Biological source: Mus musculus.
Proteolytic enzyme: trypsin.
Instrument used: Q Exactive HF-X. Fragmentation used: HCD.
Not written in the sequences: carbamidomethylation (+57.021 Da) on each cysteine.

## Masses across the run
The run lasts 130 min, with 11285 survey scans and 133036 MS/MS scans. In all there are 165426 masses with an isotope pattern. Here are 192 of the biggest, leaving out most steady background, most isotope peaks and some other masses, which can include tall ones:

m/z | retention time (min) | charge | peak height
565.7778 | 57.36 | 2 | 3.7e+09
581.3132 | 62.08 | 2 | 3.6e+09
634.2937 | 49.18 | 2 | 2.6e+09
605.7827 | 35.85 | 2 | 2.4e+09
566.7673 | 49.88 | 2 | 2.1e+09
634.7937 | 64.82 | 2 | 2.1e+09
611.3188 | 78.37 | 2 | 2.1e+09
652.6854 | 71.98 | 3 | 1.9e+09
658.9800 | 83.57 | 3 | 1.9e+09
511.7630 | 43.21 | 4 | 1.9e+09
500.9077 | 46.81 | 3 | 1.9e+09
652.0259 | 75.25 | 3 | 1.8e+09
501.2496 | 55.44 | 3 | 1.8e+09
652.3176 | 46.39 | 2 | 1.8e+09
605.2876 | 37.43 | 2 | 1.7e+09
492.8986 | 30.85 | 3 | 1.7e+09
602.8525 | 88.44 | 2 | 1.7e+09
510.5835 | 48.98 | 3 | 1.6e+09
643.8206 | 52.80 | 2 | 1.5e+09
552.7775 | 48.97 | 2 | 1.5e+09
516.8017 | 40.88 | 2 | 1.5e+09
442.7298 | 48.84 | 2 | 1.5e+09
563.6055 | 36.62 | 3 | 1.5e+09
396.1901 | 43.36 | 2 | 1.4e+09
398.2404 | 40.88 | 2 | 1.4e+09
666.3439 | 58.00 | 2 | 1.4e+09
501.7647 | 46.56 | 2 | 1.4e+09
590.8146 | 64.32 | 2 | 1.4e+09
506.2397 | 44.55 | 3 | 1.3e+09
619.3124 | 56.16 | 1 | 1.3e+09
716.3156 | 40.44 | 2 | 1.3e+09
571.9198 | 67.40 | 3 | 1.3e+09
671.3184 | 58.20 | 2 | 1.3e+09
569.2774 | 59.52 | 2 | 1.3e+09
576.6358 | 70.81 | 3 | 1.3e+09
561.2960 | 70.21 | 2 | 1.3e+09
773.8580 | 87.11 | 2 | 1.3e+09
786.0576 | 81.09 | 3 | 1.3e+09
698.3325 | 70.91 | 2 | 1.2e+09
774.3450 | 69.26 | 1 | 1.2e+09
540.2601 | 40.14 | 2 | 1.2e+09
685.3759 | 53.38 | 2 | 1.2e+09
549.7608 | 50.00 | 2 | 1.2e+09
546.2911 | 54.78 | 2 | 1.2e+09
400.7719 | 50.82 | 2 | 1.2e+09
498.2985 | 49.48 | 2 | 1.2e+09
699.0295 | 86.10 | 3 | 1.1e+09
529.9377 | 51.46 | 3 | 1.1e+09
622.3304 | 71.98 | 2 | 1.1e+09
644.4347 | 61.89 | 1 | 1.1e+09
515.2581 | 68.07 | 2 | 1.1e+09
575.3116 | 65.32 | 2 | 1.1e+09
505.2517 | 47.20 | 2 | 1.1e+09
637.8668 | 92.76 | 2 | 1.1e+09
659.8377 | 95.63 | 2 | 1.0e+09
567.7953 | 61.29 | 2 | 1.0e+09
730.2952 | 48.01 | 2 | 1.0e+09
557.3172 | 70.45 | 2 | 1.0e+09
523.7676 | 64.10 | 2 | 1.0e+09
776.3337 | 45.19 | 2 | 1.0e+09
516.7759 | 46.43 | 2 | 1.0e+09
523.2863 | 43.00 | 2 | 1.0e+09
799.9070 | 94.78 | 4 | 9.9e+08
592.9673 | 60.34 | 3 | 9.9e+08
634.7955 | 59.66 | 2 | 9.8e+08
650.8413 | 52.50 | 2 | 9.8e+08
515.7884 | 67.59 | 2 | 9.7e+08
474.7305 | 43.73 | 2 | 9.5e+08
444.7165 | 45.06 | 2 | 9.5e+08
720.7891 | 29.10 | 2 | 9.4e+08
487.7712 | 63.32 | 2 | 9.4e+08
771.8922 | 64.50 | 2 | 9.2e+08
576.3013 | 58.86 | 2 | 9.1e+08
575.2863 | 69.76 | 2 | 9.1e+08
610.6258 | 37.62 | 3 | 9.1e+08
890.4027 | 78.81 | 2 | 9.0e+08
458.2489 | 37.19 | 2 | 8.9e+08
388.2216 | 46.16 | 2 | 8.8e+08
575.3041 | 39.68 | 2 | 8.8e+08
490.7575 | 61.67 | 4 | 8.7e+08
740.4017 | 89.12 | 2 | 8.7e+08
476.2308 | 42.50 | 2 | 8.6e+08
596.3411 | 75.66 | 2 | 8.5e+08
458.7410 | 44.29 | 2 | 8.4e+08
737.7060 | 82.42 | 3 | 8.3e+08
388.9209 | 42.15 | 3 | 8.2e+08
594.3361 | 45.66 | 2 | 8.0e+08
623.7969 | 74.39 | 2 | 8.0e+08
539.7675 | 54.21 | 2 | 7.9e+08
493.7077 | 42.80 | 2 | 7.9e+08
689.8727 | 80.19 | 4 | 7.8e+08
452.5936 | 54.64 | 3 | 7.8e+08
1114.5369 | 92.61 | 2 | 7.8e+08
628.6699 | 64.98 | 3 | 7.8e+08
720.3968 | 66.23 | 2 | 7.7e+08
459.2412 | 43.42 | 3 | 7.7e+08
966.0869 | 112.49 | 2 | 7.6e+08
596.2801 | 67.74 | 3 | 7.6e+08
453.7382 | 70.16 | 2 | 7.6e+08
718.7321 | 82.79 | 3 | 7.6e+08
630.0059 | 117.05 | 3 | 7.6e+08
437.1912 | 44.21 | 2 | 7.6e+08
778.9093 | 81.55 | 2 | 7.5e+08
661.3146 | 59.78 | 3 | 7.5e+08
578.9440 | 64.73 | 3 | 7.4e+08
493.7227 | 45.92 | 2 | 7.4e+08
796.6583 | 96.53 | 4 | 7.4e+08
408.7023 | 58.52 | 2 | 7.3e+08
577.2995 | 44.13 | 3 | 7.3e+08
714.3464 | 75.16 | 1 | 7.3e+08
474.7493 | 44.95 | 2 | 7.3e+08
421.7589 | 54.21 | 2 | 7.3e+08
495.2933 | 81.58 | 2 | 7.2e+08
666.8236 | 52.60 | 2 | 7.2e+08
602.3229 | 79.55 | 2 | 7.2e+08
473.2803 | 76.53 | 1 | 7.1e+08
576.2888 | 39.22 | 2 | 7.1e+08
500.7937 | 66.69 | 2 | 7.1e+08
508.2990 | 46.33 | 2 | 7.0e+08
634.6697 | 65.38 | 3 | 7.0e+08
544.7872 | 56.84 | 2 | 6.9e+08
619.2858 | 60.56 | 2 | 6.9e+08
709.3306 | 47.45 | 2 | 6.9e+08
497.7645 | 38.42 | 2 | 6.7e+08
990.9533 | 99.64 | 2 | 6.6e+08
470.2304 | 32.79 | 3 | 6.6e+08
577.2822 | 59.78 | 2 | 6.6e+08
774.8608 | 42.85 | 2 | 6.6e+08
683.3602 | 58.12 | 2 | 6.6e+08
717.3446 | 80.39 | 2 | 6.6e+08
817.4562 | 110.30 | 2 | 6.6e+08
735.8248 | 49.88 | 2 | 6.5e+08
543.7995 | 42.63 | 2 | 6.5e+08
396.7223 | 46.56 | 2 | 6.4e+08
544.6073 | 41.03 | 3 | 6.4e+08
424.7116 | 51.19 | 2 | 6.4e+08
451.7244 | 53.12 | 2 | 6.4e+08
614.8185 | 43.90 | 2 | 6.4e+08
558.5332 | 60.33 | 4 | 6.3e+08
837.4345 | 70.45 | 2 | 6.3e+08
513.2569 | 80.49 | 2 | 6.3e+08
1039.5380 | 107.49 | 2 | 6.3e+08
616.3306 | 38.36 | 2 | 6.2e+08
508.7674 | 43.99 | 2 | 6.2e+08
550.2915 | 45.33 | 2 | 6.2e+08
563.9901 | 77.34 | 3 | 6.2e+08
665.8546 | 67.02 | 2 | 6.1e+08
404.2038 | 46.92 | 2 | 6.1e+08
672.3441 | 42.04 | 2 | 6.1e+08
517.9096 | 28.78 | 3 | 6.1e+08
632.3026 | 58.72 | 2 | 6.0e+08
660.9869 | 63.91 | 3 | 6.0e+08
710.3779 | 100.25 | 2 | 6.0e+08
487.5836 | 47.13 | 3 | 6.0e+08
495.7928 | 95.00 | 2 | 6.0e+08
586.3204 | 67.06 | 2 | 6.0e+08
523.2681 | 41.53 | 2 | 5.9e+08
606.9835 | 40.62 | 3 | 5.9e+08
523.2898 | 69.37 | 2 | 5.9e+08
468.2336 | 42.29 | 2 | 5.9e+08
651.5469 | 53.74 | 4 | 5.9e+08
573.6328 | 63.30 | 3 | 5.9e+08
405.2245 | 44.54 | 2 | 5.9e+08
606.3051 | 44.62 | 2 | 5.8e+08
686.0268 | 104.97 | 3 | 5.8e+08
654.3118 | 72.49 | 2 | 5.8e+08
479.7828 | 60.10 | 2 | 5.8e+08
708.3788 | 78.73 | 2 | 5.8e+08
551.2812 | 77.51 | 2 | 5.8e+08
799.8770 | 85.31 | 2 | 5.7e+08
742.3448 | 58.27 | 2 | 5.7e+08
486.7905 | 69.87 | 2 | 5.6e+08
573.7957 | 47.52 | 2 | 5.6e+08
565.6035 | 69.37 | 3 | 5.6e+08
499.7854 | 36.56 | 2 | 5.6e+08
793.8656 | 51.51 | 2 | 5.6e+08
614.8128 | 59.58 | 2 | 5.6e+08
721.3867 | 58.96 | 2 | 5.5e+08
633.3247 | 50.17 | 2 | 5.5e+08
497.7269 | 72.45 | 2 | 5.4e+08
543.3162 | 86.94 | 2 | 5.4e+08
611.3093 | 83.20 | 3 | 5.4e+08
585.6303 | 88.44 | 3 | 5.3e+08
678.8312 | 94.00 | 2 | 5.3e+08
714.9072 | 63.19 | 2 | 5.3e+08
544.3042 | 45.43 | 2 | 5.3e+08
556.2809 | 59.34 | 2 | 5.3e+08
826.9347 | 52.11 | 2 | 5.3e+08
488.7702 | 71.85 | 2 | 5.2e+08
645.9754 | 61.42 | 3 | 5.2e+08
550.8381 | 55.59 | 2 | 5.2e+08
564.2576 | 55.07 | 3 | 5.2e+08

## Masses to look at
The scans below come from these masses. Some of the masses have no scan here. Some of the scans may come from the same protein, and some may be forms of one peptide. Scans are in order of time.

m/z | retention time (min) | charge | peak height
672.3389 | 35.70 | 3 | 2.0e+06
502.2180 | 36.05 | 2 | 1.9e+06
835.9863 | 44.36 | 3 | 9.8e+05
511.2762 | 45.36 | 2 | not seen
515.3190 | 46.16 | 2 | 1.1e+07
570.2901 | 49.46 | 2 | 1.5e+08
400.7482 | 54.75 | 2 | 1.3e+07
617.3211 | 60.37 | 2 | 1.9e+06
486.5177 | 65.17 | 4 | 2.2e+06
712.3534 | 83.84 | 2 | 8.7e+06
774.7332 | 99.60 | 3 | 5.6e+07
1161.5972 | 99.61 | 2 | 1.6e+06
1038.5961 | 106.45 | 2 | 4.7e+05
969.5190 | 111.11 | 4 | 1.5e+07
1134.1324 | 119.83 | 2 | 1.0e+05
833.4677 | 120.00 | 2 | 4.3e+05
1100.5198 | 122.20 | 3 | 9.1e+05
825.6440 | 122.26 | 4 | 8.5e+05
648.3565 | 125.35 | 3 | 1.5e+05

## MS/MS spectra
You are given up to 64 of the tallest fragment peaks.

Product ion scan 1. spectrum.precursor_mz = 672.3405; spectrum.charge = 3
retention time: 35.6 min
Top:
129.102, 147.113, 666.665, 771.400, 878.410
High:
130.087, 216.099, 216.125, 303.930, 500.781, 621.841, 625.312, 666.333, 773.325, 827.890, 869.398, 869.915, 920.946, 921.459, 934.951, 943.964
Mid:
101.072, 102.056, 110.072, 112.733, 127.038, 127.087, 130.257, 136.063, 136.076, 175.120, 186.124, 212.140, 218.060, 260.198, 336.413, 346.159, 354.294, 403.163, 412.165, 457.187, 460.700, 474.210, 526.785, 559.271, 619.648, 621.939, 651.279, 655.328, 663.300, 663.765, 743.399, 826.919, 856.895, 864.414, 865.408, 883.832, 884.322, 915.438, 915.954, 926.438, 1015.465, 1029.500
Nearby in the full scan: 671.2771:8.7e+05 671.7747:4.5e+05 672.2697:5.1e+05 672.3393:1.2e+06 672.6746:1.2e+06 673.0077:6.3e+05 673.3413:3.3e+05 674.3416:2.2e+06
Labelled peaks:
m/z 129.102: y1-H2O
m/z 771.400: y14 2+
m/z 147.113: y1
m/z 878.410: b16 2+
m/z 666.665: parent-NH3 3+
m/z 621.841: y11 2+
m/z 130.087: y1-NH3
m/z 666.333: parent-H2O 3+
m/z 943.964: y17 2+
m/z 934.951: b17 2+
m/z 773.325: b7
m/z 869.398: b8-NH3
m/z 827.890: b15 2+
m/z 216.099: internal SQ
m/z 500.781: y9 2+
m/z 826.919: y15-NH3 2+
m/z 457.187: b4-NH3
m/z 915.438: y16 2+
m/z 101.072: Q immonium
m/z 260.198: y2
m/z 102.056: E immonium
m/z 926.438: b17-NH3 2+
m/z 1015.465: b9
m/z 186.124: b2
m/z 474.210: b4
m/z 346.159: b3
m/z 218.060: internal GC
Proposed peptide: KGCQPSDIENPRGSQTIK [firm]
Protein: Integrin beta-1 (Itgb1, P09055)

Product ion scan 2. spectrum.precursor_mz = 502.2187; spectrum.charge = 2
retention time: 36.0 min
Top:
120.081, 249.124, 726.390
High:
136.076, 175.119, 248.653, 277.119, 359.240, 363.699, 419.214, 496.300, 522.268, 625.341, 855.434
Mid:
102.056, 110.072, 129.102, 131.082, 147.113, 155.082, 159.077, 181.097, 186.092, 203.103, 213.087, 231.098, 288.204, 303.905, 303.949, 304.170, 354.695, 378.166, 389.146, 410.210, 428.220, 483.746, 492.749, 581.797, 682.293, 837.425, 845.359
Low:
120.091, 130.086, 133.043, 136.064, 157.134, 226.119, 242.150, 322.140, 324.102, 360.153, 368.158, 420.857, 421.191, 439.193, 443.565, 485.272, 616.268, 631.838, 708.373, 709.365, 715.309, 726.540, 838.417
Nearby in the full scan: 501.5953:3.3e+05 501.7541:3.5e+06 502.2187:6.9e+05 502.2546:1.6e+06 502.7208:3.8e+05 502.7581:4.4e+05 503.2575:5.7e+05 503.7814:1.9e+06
Labelled peaks:
m/z 136.076: Y immonium
m/z 522.268: y4
m/z 175.119: y1
m/z 682.293: y5
m/z 845.359: y6
m/z 131.082: a2
m/z 159.077: b2
m/z 322.140: b3
m/z 133.043: C(cam) immonium
Proposed peptide: SAYCPYSR [good]
Protein: Cytidine deaminase (Cda, P56389)
Probable co-eluting peptide: FETEHALR, 2+, precursor 501.75. Ions: b2 277.119, y2 288.204, y3 359.240, b3 378.166, y4 496.300, y5 625.341, b6 715.309, y6 726.390, y7 855.434

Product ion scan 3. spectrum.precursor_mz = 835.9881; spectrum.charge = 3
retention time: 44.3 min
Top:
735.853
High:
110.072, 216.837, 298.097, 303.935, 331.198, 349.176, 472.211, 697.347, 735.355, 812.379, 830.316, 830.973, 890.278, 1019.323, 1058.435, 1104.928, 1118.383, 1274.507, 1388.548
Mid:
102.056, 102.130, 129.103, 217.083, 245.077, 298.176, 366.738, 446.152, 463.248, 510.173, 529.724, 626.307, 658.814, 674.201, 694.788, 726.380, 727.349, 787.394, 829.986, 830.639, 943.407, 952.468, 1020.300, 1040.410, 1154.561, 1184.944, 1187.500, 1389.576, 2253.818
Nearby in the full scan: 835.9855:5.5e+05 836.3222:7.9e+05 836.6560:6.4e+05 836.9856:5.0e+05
Labelled peaks:
m/z 1019.323: b8
m/z 110.072: H immonium
m/z 298.097: b2
m/z 1058.435: y8
m/z 890.278: b7
m/z 697.347: y5
m/z 830.316: parent-NH3 3+
m/z 1104.928: y18 2+
m/z 1274.507: y10
m/z 812.379: y6
m/z 472.211: y7 2+
m/z 1388.548: y11
m/z 1118.383: b9
m/z 349.176: y5 2+
m/z 626.307: y4
m/z 1184.944: y19 2+
m/z 943.407: y7
m/z 694.788: y11 2+
m/z 1040.410: y17 2+
m/z 674.201: b5
m/z 529.724: y8 2+
m/z 245.077: internal DE
m/z 463.248: y3
m/z 217.083: internal TD
m/z 1187.500: y9
m/z 102.056: E immonium
m/z 829.986: parent-H2O 3+
m/z 446.152: internal NSED
m/z 510.173: b8 2+
m/z 129.103: y1-H2O
Proposed peptide: HCECSTDEVNSEDMDAYCRK [firm]
Protein: Integrin beta-1 (Itgb1, P09055)

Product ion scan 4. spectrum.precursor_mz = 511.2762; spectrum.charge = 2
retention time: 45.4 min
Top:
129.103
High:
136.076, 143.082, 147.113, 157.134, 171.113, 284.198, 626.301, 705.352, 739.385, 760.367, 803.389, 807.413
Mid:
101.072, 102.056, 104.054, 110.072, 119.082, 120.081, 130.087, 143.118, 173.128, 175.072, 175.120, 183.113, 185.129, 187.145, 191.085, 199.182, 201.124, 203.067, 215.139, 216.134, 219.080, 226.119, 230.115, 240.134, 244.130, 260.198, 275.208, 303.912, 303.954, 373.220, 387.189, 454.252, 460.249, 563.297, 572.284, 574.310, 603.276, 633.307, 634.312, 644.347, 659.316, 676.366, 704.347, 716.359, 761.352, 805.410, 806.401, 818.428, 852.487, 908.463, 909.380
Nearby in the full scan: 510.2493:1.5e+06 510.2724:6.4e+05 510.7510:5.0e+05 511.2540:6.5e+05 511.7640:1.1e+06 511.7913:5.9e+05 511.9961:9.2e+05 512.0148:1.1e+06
Labelled peaks:
m/z 136.076: Y immonium
m/z 807.413: y6
m/z 175.120: y1
m/z 187.145: a2
m/z 603.276: b5-NH3
m/z 644.347: y5
m/z 101.072: Q immonium
m/z 215.139: b2
m/z 908.463: y7
m/z 716.359: b6-NH3
Proposed peptide: LTYNQLNR [good]
Protein: Na(+)/H(+) exchange regulatory cofactor NHE-RF4 (Nherf4, Q99MJ6)

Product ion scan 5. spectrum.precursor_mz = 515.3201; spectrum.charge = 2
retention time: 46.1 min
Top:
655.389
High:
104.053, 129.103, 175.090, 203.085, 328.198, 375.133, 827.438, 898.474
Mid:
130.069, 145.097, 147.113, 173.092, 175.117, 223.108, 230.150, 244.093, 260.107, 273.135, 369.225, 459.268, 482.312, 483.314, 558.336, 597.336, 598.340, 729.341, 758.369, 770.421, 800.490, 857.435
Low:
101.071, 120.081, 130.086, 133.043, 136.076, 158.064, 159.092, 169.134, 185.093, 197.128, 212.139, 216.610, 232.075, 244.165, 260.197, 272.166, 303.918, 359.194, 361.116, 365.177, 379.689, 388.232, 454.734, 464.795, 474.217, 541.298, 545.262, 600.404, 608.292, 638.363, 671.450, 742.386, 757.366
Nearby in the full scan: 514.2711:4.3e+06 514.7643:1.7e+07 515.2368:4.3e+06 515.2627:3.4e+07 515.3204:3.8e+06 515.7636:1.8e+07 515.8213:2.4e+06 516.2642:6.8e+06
Labelled peaks:
m/z 129.103: y1-H2O
m/z 800.490: y7
m/z 147.113: y1
m/z 230.150: b2
m/z 671.450: y6
m/z 101.071: Q immonium
m/z 130.086: y1-NH3
m/z 359.194: b3
m/z 212.139: b2-H2O
m/z 464.795: y8 2+
m/z 260.197: y2
m/z 600.404: y5
Proposed peptide: TKEAVQLLK [good]
Protein: Large ribosomal subunit protein uL4 (Rpl4, Q9D8E6)
Probable co-eluting peptide: TAVCDIPPR, 2+, precursor 514.76. Ions: b2 173.092, y1 175.117, y3 369.225, y4 482.312, y5 597.336, y6 757.366

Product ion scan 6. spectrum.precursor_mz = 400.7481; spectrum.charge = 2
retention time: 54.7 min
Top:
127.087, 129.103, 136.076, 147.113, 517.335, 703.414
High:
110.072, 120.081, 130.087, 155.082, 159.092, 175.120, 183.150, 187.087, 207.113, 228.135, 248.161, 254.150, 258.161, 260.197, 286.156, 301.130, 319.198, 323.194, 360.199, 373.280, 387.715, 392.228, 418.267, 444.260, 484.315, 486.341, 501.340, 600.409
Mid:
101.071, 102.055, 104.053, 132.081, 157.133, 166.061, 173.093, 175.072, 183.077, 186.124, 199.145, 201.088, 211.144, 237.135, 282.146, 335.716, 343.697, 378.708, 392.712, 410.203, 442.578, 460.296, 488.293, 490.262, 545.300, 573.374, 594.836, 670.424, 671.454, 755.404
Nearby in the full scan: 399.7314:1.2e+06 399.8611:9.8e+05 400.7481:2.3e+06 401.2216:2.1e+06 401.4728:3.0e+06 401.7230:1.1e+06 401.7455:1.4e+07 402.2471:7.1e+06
Compared with scan 5, this peptide measures about 229.14 Da lighter. Recurring here: that scan's y1, y2 and y5.
Labelled peaks:
m/z 129.103: y1-H2O
m/z 147.113: y1
m/z 130.087: y1-NH3
m/z 484.315: y4-NH3
m/z 260.197: y2
m/z 501.340: y4
m/z 373.280: y3
m/z 600.409: y5
m/z 173.093: a2
m/z 410.203: b4-H2O
m/z 183.077: b2-H2O
m/z 282.146: b3-H2O
m/z 102.055: a1
m/z 201.088: b2
m/z 101.071: Q immonium
Proposed peptide: EAVQLLK [firm]
Protein: Large ribosomal subunit protein uL4 (Rpl4, Q9D8E6)
Probable co-eluting peptide: VWVVATK, 2+, precursor 401.74. Ions: y2 248.161, b2 286.156, y3 319.198, y4 418.267, y5 517.335, y6 703.414

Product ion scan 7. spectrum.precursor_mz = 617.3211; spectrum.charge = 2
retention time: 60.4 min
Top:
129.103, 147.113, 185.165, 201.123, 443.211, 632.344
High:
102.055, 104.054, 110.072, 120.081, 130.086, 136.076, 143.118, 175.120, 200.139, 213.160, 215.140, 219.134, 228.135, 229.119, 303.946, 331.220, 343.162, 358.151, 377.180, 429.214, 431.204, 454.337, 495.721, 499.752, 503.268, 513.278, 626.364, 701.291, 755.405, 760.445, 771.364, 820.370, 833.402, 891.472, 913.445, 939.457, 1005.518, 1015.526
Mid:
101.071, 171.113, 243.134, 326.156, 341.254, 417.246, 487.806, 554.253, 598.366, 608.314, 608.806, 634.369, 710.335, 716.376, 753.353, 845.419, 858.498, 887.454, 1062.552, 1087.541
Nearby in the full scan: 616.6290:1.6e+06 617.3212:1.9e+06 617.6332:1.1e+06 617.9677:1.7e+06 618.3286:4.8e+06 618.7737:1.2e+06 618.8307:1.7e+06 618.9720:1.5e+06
Labelled peaks:
m/z 129.103: y1-H2O
m/z 147.113: y1
m/z 632.344: y6
m/z 201.123: a2
m/z 1005.518: y9
m/z 130.086: y1-NH3
m/z 343.162: b3
m/z 104.054: M immonium
m/z 503.268: y9 2+
m/z 760.445: y7
m/z 891.472: y8
m/z 229.119: b2
m/z 608.806: parent-NH3 2+
m/z 1087.541: b10
m/z 608.314: parent-H2O 2+
Proposed peptide: DLNMKPGMSLK [firm]
Protein: Galectin-2 (Lgals2, Q9CQW5)

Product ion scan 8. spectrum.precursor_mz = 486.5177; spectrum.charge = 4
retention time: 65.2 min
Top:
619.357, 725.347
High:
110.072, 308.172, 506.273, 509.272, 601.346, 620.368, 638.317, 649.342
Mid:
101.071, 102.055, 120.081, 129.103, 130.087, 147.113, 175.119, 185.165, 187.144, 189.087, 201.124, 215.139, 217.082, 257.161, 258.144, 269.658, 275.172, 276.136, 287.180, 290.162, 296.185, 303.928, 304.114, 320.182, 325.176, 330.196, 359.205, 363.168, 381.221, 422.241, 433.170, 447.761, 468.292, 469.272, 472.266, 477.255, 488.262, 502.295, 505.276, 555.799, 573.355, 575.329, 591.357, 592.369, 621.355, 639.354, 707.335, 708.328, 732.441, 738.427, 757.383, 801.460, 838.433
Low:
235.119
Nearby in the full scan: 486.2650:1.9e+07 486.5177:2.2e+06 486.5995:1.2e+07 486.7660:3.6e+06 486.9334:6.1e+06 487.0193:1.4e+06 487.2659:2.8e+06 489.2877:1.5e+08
Labelled peaks:
m/z 619.357: b6
m/z 601.346: b6-H2O
m/z 506.273: b5
m/z 110.072: H immonium
m/z 120.081: F immonium
m/z 732.441: b7
m/z 591.357: a6
m/z 488.262: b5-H2O
m/z 175.119: y1
m/z 101.071: Q immonium
m/z 801.460: b8-H2O
Proposed peptide: LGPHTILSLFFWDQLR [good]
Protein: Solute carrier family 25 member 35 (Slc25a35, Q5SWT3)

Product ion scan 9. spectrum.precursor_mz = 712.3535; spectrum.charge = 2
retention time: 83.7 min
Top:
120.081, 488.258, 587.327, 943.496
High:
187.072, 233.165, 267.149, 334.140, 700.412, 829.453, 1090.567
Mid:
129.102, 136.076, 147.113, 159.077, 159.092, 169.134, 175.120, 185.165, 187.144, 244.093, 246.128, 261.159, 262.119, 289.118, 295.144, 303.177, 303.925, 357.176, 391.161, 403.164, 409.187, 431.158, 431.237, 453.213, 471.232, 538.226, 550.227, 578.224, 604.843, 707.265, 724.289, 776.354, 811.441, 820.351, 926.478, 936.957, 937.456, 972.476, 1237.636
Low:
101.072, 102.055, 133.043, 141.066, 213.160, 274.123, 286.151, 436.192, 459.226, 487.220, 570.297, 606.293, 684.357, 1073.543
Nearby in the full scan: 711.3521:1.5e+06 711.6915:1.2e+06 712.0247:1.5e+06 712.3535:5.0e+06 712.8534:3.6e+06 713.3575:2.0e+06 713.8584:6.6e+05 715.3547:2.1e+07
Labelled peaks:
m/z 488.258: y4
m/z 120.081: F immonium
m/z 587.327: y5
m/z 943.496: y8
m/z 700.412: y6
m/z 334.140: b3
m/z 829.453: y7
m/z 1090.567: y9
m/z 187.072: b2
m/z 267.149: internal FF-CO
m/z 175.120: y1
m/z 578.224: b5-NH3
m/z 303.177: y2
m/z 707.265: b6-NH3
m/z 431.237: y3
m/z 159.077: a2
m/z 471.232: y4-NH3
m/z 391.161: internal FNE
m/z 926.478: y8-NH3
m/z 262.119: internal FN
m/z 295.144: internal FF
m/z 244.093: internal NE
m/z 1237.636: y10
m/z 357.176: internal NEL
m/z 409.187: internal FFN
m/z 185.165: internal LV-CO
m/z 724.289: b6
m/z 811.441: y7-H2O
m/z 820.351: b7-NH3
m/z 1073.543: y9-NH3
m/z 213.160: internal LV
m/z 101.072: Q immonium
m/z 570.297: y5-NH3
m/z 286.151: y2-NH3
m/z 102.055: E immonium
Proposed peptide: GEFFNELVGQQR [firm]
Protein: Integrin beta-1 (Itgb1, P09055)

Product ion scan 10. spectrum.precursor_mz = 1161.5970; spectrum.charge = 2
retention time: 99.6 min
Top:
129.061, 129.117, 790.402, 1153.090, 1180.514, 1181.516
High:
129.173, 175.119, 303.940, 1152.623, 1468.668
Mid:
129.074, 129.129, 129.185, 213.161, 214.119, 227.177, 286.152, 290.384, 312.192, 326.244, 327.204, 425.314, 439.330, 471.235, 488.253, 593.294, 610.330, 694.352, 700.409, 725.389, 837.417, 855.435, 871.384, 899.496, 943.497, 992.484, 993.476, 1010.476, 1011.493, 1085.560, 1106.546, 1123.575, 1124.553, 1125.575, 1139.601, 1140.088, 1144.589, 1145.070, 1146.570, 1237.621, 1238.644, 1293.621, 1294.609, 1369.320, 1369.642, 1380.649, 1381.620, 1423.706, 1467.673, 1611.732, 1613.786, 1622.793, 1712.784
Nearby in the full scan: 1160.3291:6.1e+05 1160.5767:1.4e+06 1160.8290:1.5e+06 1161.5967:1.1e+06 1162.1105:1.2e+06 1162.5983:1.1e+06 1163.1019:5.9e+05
Compared with scan 9, this peptide measures about 898.49 Da heavier. The peaks in common include scan 9's y1, y4, y6, y8 and y10. Shifted by that mass: that scan's b2 to 1085.560 (b10 here), b6 to 1622.793 (b14 here).
Labelled peaks:
m/z 790.402: y13 2+
m/z 1153.090: parent-NH3 2+
m/z 175.119: y1
m/z 700.409: y6
m/z 1085.560: b10
m/z 1237.621: y10
m/z 488.253: y4
m/z 471.235: y4-NH3
m/z 214.119: b2
m/z 1622.793: b14
m/z 1423.706: y12
m/z 899.496: b8
m/z 286.152: y2-NH3
m/z 725.389: b7-H2O
m/z 327.204: b3
m/z 943.497: y8
Proposed peptide: NVLSLTDRGEFFNELVGQQR [good]
Protein: Integrin beta-1 (Itgb1, P09055)

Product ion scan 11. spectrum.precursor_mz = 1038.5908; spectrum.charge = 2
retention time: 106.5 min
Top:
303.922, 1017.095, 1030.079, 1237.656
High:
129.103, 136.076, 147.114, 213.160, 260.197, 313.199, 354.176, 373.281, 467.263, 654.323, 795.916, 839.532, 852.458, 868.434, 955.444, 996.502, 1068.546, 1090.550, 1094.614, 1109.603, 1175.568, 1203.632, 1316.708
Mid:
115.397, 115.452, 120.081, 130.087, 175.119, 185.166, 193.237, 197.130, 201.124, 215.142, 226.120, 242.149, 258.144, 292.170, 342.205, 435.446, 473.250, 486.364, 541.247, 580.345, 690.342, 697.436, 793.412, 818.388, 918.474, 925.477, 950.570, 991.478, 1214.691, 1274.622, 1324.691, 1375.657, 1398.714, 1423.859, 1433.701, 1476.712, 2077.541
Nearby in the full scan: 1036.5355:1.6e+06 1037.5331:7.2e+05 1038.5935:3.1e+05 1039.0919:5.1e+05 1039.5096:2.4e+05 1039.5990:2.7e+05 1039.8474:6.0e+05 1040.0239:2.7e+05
Labelled peaks:
m/z 1237.656: b10
m/z 1030.079: parent-NH3 2+
m/z 839.532: y7
m/z 354.176: internal QPQ
m/z 147.114: y1
m/z 1109.603: b9
m/z 129.103: a1
m/z 852.458: b14 2+
m/z 260.197: y2
m/z 654.323: b5
m/z 313.199: b2
m/z 467.263: internal QIQP
m/z 1316.708: b11-H2O
m/z 996.502: b8
m/z 373.281: y3
m/z 795.916: b13 2+
m/z 486.364: y4
m/z 226.120: internal QP
m/z 950.570: y8-NH3
m/z 242.149: internal QI
m/z 197.130: internal IT-H2O
m/z 580.345: internal PQQLL
m/z 215.142: internal IT
m/z 130.087: y1-NH3
Proposed peptide: [Carbamyl]-LRPEDITQIQPQQLLLK [fair]
Protein: Integrin beta-1 (Itgb1, P09055), if the peptide is right

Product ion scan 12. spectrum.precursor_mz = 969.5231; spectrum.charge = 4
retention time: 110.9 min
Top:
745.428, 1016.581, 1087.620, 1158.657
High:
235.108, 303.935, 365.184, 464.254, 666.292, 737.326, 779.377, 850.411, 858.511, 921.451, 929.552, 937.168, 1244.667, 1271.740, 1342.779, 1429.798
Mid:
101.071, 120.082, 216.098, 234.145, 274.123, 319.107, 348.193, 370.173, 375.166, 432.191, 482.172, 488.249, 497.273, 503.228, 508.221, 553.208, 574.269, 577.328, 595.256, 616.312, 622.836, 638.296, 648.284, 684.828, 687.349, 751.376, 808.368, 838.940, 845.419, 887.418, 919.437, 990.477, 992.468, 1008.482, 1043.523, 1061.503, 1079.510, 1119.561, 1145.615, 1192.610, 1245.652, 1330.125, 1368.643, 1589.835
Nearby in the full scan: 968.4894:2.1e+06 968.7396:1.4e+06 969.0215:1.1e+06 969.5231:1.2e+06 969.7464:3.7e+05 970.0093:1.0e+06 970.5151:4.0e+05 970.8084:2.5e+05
Labelled peaks: no ion series assigned
Proposed peptide: no confident match

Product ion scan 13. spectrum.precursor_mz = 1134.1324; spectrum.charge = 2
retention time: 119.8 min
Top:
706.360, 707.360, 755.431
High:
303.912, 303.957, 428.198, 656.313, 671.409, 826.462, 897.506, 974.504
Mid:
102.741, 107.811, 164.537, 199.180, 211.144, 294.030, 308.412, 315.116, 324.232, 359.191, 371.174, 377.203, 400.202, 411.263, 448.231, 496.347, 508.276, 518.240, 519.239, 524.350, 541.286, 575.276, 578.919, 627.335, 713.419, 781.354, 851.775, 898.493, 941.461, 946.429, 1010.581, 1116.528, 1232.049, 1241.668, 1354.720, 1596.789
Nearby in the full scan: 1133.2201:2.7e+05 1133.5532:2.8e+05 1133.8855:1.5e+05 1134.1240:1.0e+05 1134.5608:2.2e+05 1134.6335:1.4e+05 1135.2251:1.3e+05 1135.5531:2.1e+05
Labelled peaks:
m/z 755.431: y7
m/z 826.462: y8
m/z 671.409: b6
m/z 897.506: y9
m/z 1010.581: y10
m/z 1354.720: y13
m/z 411.263: b4
m/z 524.350: b5
m/z 508.276: internal PPLAE
m/z 359.191: y3-H2O
m/z 713.419: internal PLLFLE
m/z 496.347: a5
m/z 377.203: y3
Proposed peptide: LSPLLFLENTEIAAPPLAETK [good]
Protein: Na(+)/H(+) exchange regulatory cofactor NHE-RF4 (Nherf4, Q99MJ6)

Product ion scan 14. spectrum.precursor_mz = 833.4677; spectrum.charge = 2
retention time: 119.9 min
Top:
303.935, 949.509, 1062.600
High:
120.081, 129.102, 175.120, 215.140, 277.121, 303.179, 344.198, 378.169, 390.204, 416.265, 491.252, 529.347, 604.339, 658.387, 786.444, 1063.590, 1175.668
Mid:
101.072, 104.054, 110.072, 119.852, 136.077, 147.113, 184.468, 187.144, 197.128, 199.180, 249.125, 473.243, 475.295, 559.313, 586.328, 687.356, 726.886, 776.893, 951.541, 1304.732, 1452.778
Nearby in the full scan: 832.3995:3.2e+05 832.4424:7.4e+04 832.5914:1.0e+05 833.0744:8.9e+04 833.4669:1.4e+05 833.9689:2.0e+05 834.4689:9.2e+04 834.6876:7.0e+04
Labelled peaks:
m/z 949.509: y7
m/z 1062.600: y8
m/z 120.081: F immonium
m/z 491.252: b4
m/z 416.265: y3
m/z 786.444: y6
m/z 378.169: internal TFE
m/z 215.140: b2
m/z 175.120: y1
m/z 1175.668: y9
m/z 604.339: b5
m/z 658.387: y5
m/z 277.121: internal FE
m/z 303.179: y2
m/z 390.204: internal FEL
m/z 529.347: y4
m/z 344.198: b3-H2O
m/z 1304.732: y10
m/z 249.125: internal TF
m/z 187.144: a2
m/z 586.328: b5-H2O
m/z 197.128: b2-H2O
m/z 136.077: Y immonium
m/z 473.243: b4-H2O
m/z 101.072: Q immonium
Proposed peptide: ITFELIYQELLQR [firm]
Protein: Inter alpha-trypsin inhibitor, heavy chain 4 (Itih4, A6X935)

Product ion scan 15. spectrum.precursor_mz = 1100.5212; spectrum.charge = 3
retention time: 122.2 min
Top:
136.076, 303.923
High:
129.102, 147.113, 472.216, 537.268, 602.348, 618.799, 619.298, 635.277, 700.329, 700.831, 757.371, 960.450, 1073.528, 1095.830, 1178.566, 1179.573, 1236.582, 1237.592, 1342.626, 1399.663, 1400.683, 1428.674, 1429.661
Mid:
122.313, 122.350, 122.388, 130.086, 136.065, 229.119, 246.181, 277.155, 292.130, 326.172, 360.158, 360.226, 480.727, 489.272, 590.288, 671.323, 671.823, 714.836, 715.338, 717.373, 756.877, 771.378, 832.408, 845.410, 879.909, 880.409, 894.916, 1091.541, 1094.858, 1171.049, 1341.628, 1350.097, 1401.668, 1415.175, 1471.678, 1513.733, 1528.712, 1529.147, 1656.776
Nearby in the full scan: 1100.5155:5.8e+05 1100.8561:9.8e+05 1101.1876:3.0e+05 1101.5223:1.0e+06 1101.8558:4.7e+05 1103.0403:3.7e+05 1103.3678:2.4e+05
Labelled peaks:
m/z 136.076: Y immonium
m/z 960.450: b8
m/z 472.216: b4
m/z 1073.528: b9
m/z 1237.592: b10 isotope
m/z 1236.582: b10
m/z 619.298: b10 2+ isotope
m/z 618.799: b10 2+
m/z 147.113: y1
m/z 700.831: b11 2+ isotope
m/z 537.268: b9 2+
m/z 1399.663: b11
m/z 700.329: b11 2+
m/z 635.277: b5
m/z 1428.674: y12
m/z 1179.573: y10 isotope
m/z 1178.566: y10
m/z 129.102: y1-H2O
m/z 602.348: y5
m/z 832.408: y7
m/z 480.727: b8 2+
m/z 845.410: b7
m/z 360.226: y3
m/z 1094.858: parent-NH3 3+
m/z 771.378: y13 2+
m/z 246.181: y2
m/z 756.877: b12 2+
m/z 130.086: y1-NH3
m/z 715.338: y12 2+ isotope
m/z 714.836: y12 2+
m/z 1091.541: y9
m/z 671.823: y11 2+ isotope
m/z 360.158: internal LMD
m/z 326.172: internal PID
m/z 717.373: y6
m/z 880.409: b14 2+ isotope
m/z 671.323: y11 2+
m/z 1341.628: y11
m/z 277.155: internal LY
m/z 489.272: y4
m/z 879.909: b14 2+
m/z 229.119: internal ID
m/z 1656.776: y14
Proposed peptide: RAEDYPIDLYYLMDLSYSMKDDLENVK [firm]
Protein: Integrin beta-1 (Itgb1, P09055)

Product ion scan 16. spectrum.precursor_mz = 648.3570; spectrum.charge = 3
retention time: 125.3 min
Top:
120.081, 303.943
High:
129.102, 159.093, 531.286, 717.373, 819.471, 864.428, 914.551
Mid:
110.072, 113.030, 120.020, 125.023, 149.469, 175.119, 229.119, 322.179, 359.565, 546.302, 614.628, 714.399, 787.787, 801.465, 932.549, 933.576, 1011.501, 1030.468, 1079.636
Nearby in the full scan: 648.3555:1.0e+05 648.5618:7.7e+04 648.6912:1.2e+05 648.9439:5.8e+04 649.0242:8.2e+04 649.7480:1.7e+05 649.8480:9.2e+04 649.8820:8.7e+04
Labelled peaks:
m/z 120.081: F immonium
m/z 717.373: y5
m/z 864.428: y6
m/z 531.286: y4
m/z 914.551: b9-H2O
m/z 159.093: W immonium
m/z 819.471: b8
m/z 1079.636: b10
m/z 801.465: b8-H2O
m/z 1011.501: y7
m/z 932.549: b9
m/z 110.072: H immonium
m/z 175.119: y1
Proposed peptide: LGPHTILSLFFWDQLR [good]
Protein: Solute carrier family 25 member 35 (Slc25a35, Q5SWT3)

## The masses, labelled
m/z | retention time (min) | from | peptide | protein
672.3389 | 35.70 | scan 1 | KGCQPSDIENPRGSQTIK | Itgb1
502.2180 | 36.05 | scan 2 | SAYCPYSR | Cda
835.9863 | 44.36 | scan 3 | HCECSTDEVNSEDMDAYCRK | Itgb1
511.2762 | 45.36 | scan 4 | LTYNQLNR | Nherf4
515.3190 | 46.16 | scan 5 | TKEAVQLLK | Rpl4
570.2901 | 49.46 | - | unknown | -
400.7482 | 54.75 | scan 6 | EAVQLLK | Rpl4
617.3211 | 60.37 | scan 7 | DLNMKPGMSLK | Lgals2
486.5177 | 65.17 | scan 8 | LGPHTILSLFFWDQLR | Slc25a35
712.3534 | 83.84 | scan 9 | GEFFNELVGQQR | Itgb1
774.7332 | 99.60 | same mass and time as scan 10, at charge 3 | NVLSLTDRGEFFNELVGQQR | Itgb1
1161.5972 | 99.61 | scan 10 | NVLSLTDRGEFFNELVGQQR | Itgb1
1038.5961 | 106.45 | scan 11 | [Carbamyl]-LRPEDITQIQPQQLLLK (uncertain) | Itgb1, if the peptide is right
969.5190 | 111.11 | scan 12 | unknown | -
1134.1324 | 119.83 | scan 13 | LSPLLFLENTEIAAPPLAETK | Nherf4
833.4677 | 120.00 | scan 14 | ITFELIYQELLQR | Itih4
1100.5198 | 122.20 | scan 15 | RAEDYPIDLYYLMDLSYSMKDDLENVK | Itgb1
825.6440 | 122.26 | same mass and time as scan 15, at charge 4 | RAEDYPIDLYYLMDLSYSMKDDLENVK | Itgb1
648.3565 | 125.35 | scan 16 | LGPHTILSLFFWDQLR | Slc25a35

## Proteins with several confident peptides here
- Scans 1, 3, 9, 10 and 15: 5 peptides of Integrin beta-1 (Itgb1, P09055). These scans cover residues 73-90, 137-163, 221-240 and 499-518 of its 798 residues. Scan 11 may belong here too.
- Scans 4 and 13: 2 peptides of Na(+)/H(+) exchange regulatory cofactor NHE-RF4 (Nherf4, Q99MJ6). These scans cover residues 211-218 and 356-376 of its 498 residues.
- Scans 5 and 6: 2 peptides of Large ribosomal subunit protein uL4 (Rpl4, Q9D8E6). These scans cover residues 164-172 of its 419 residues.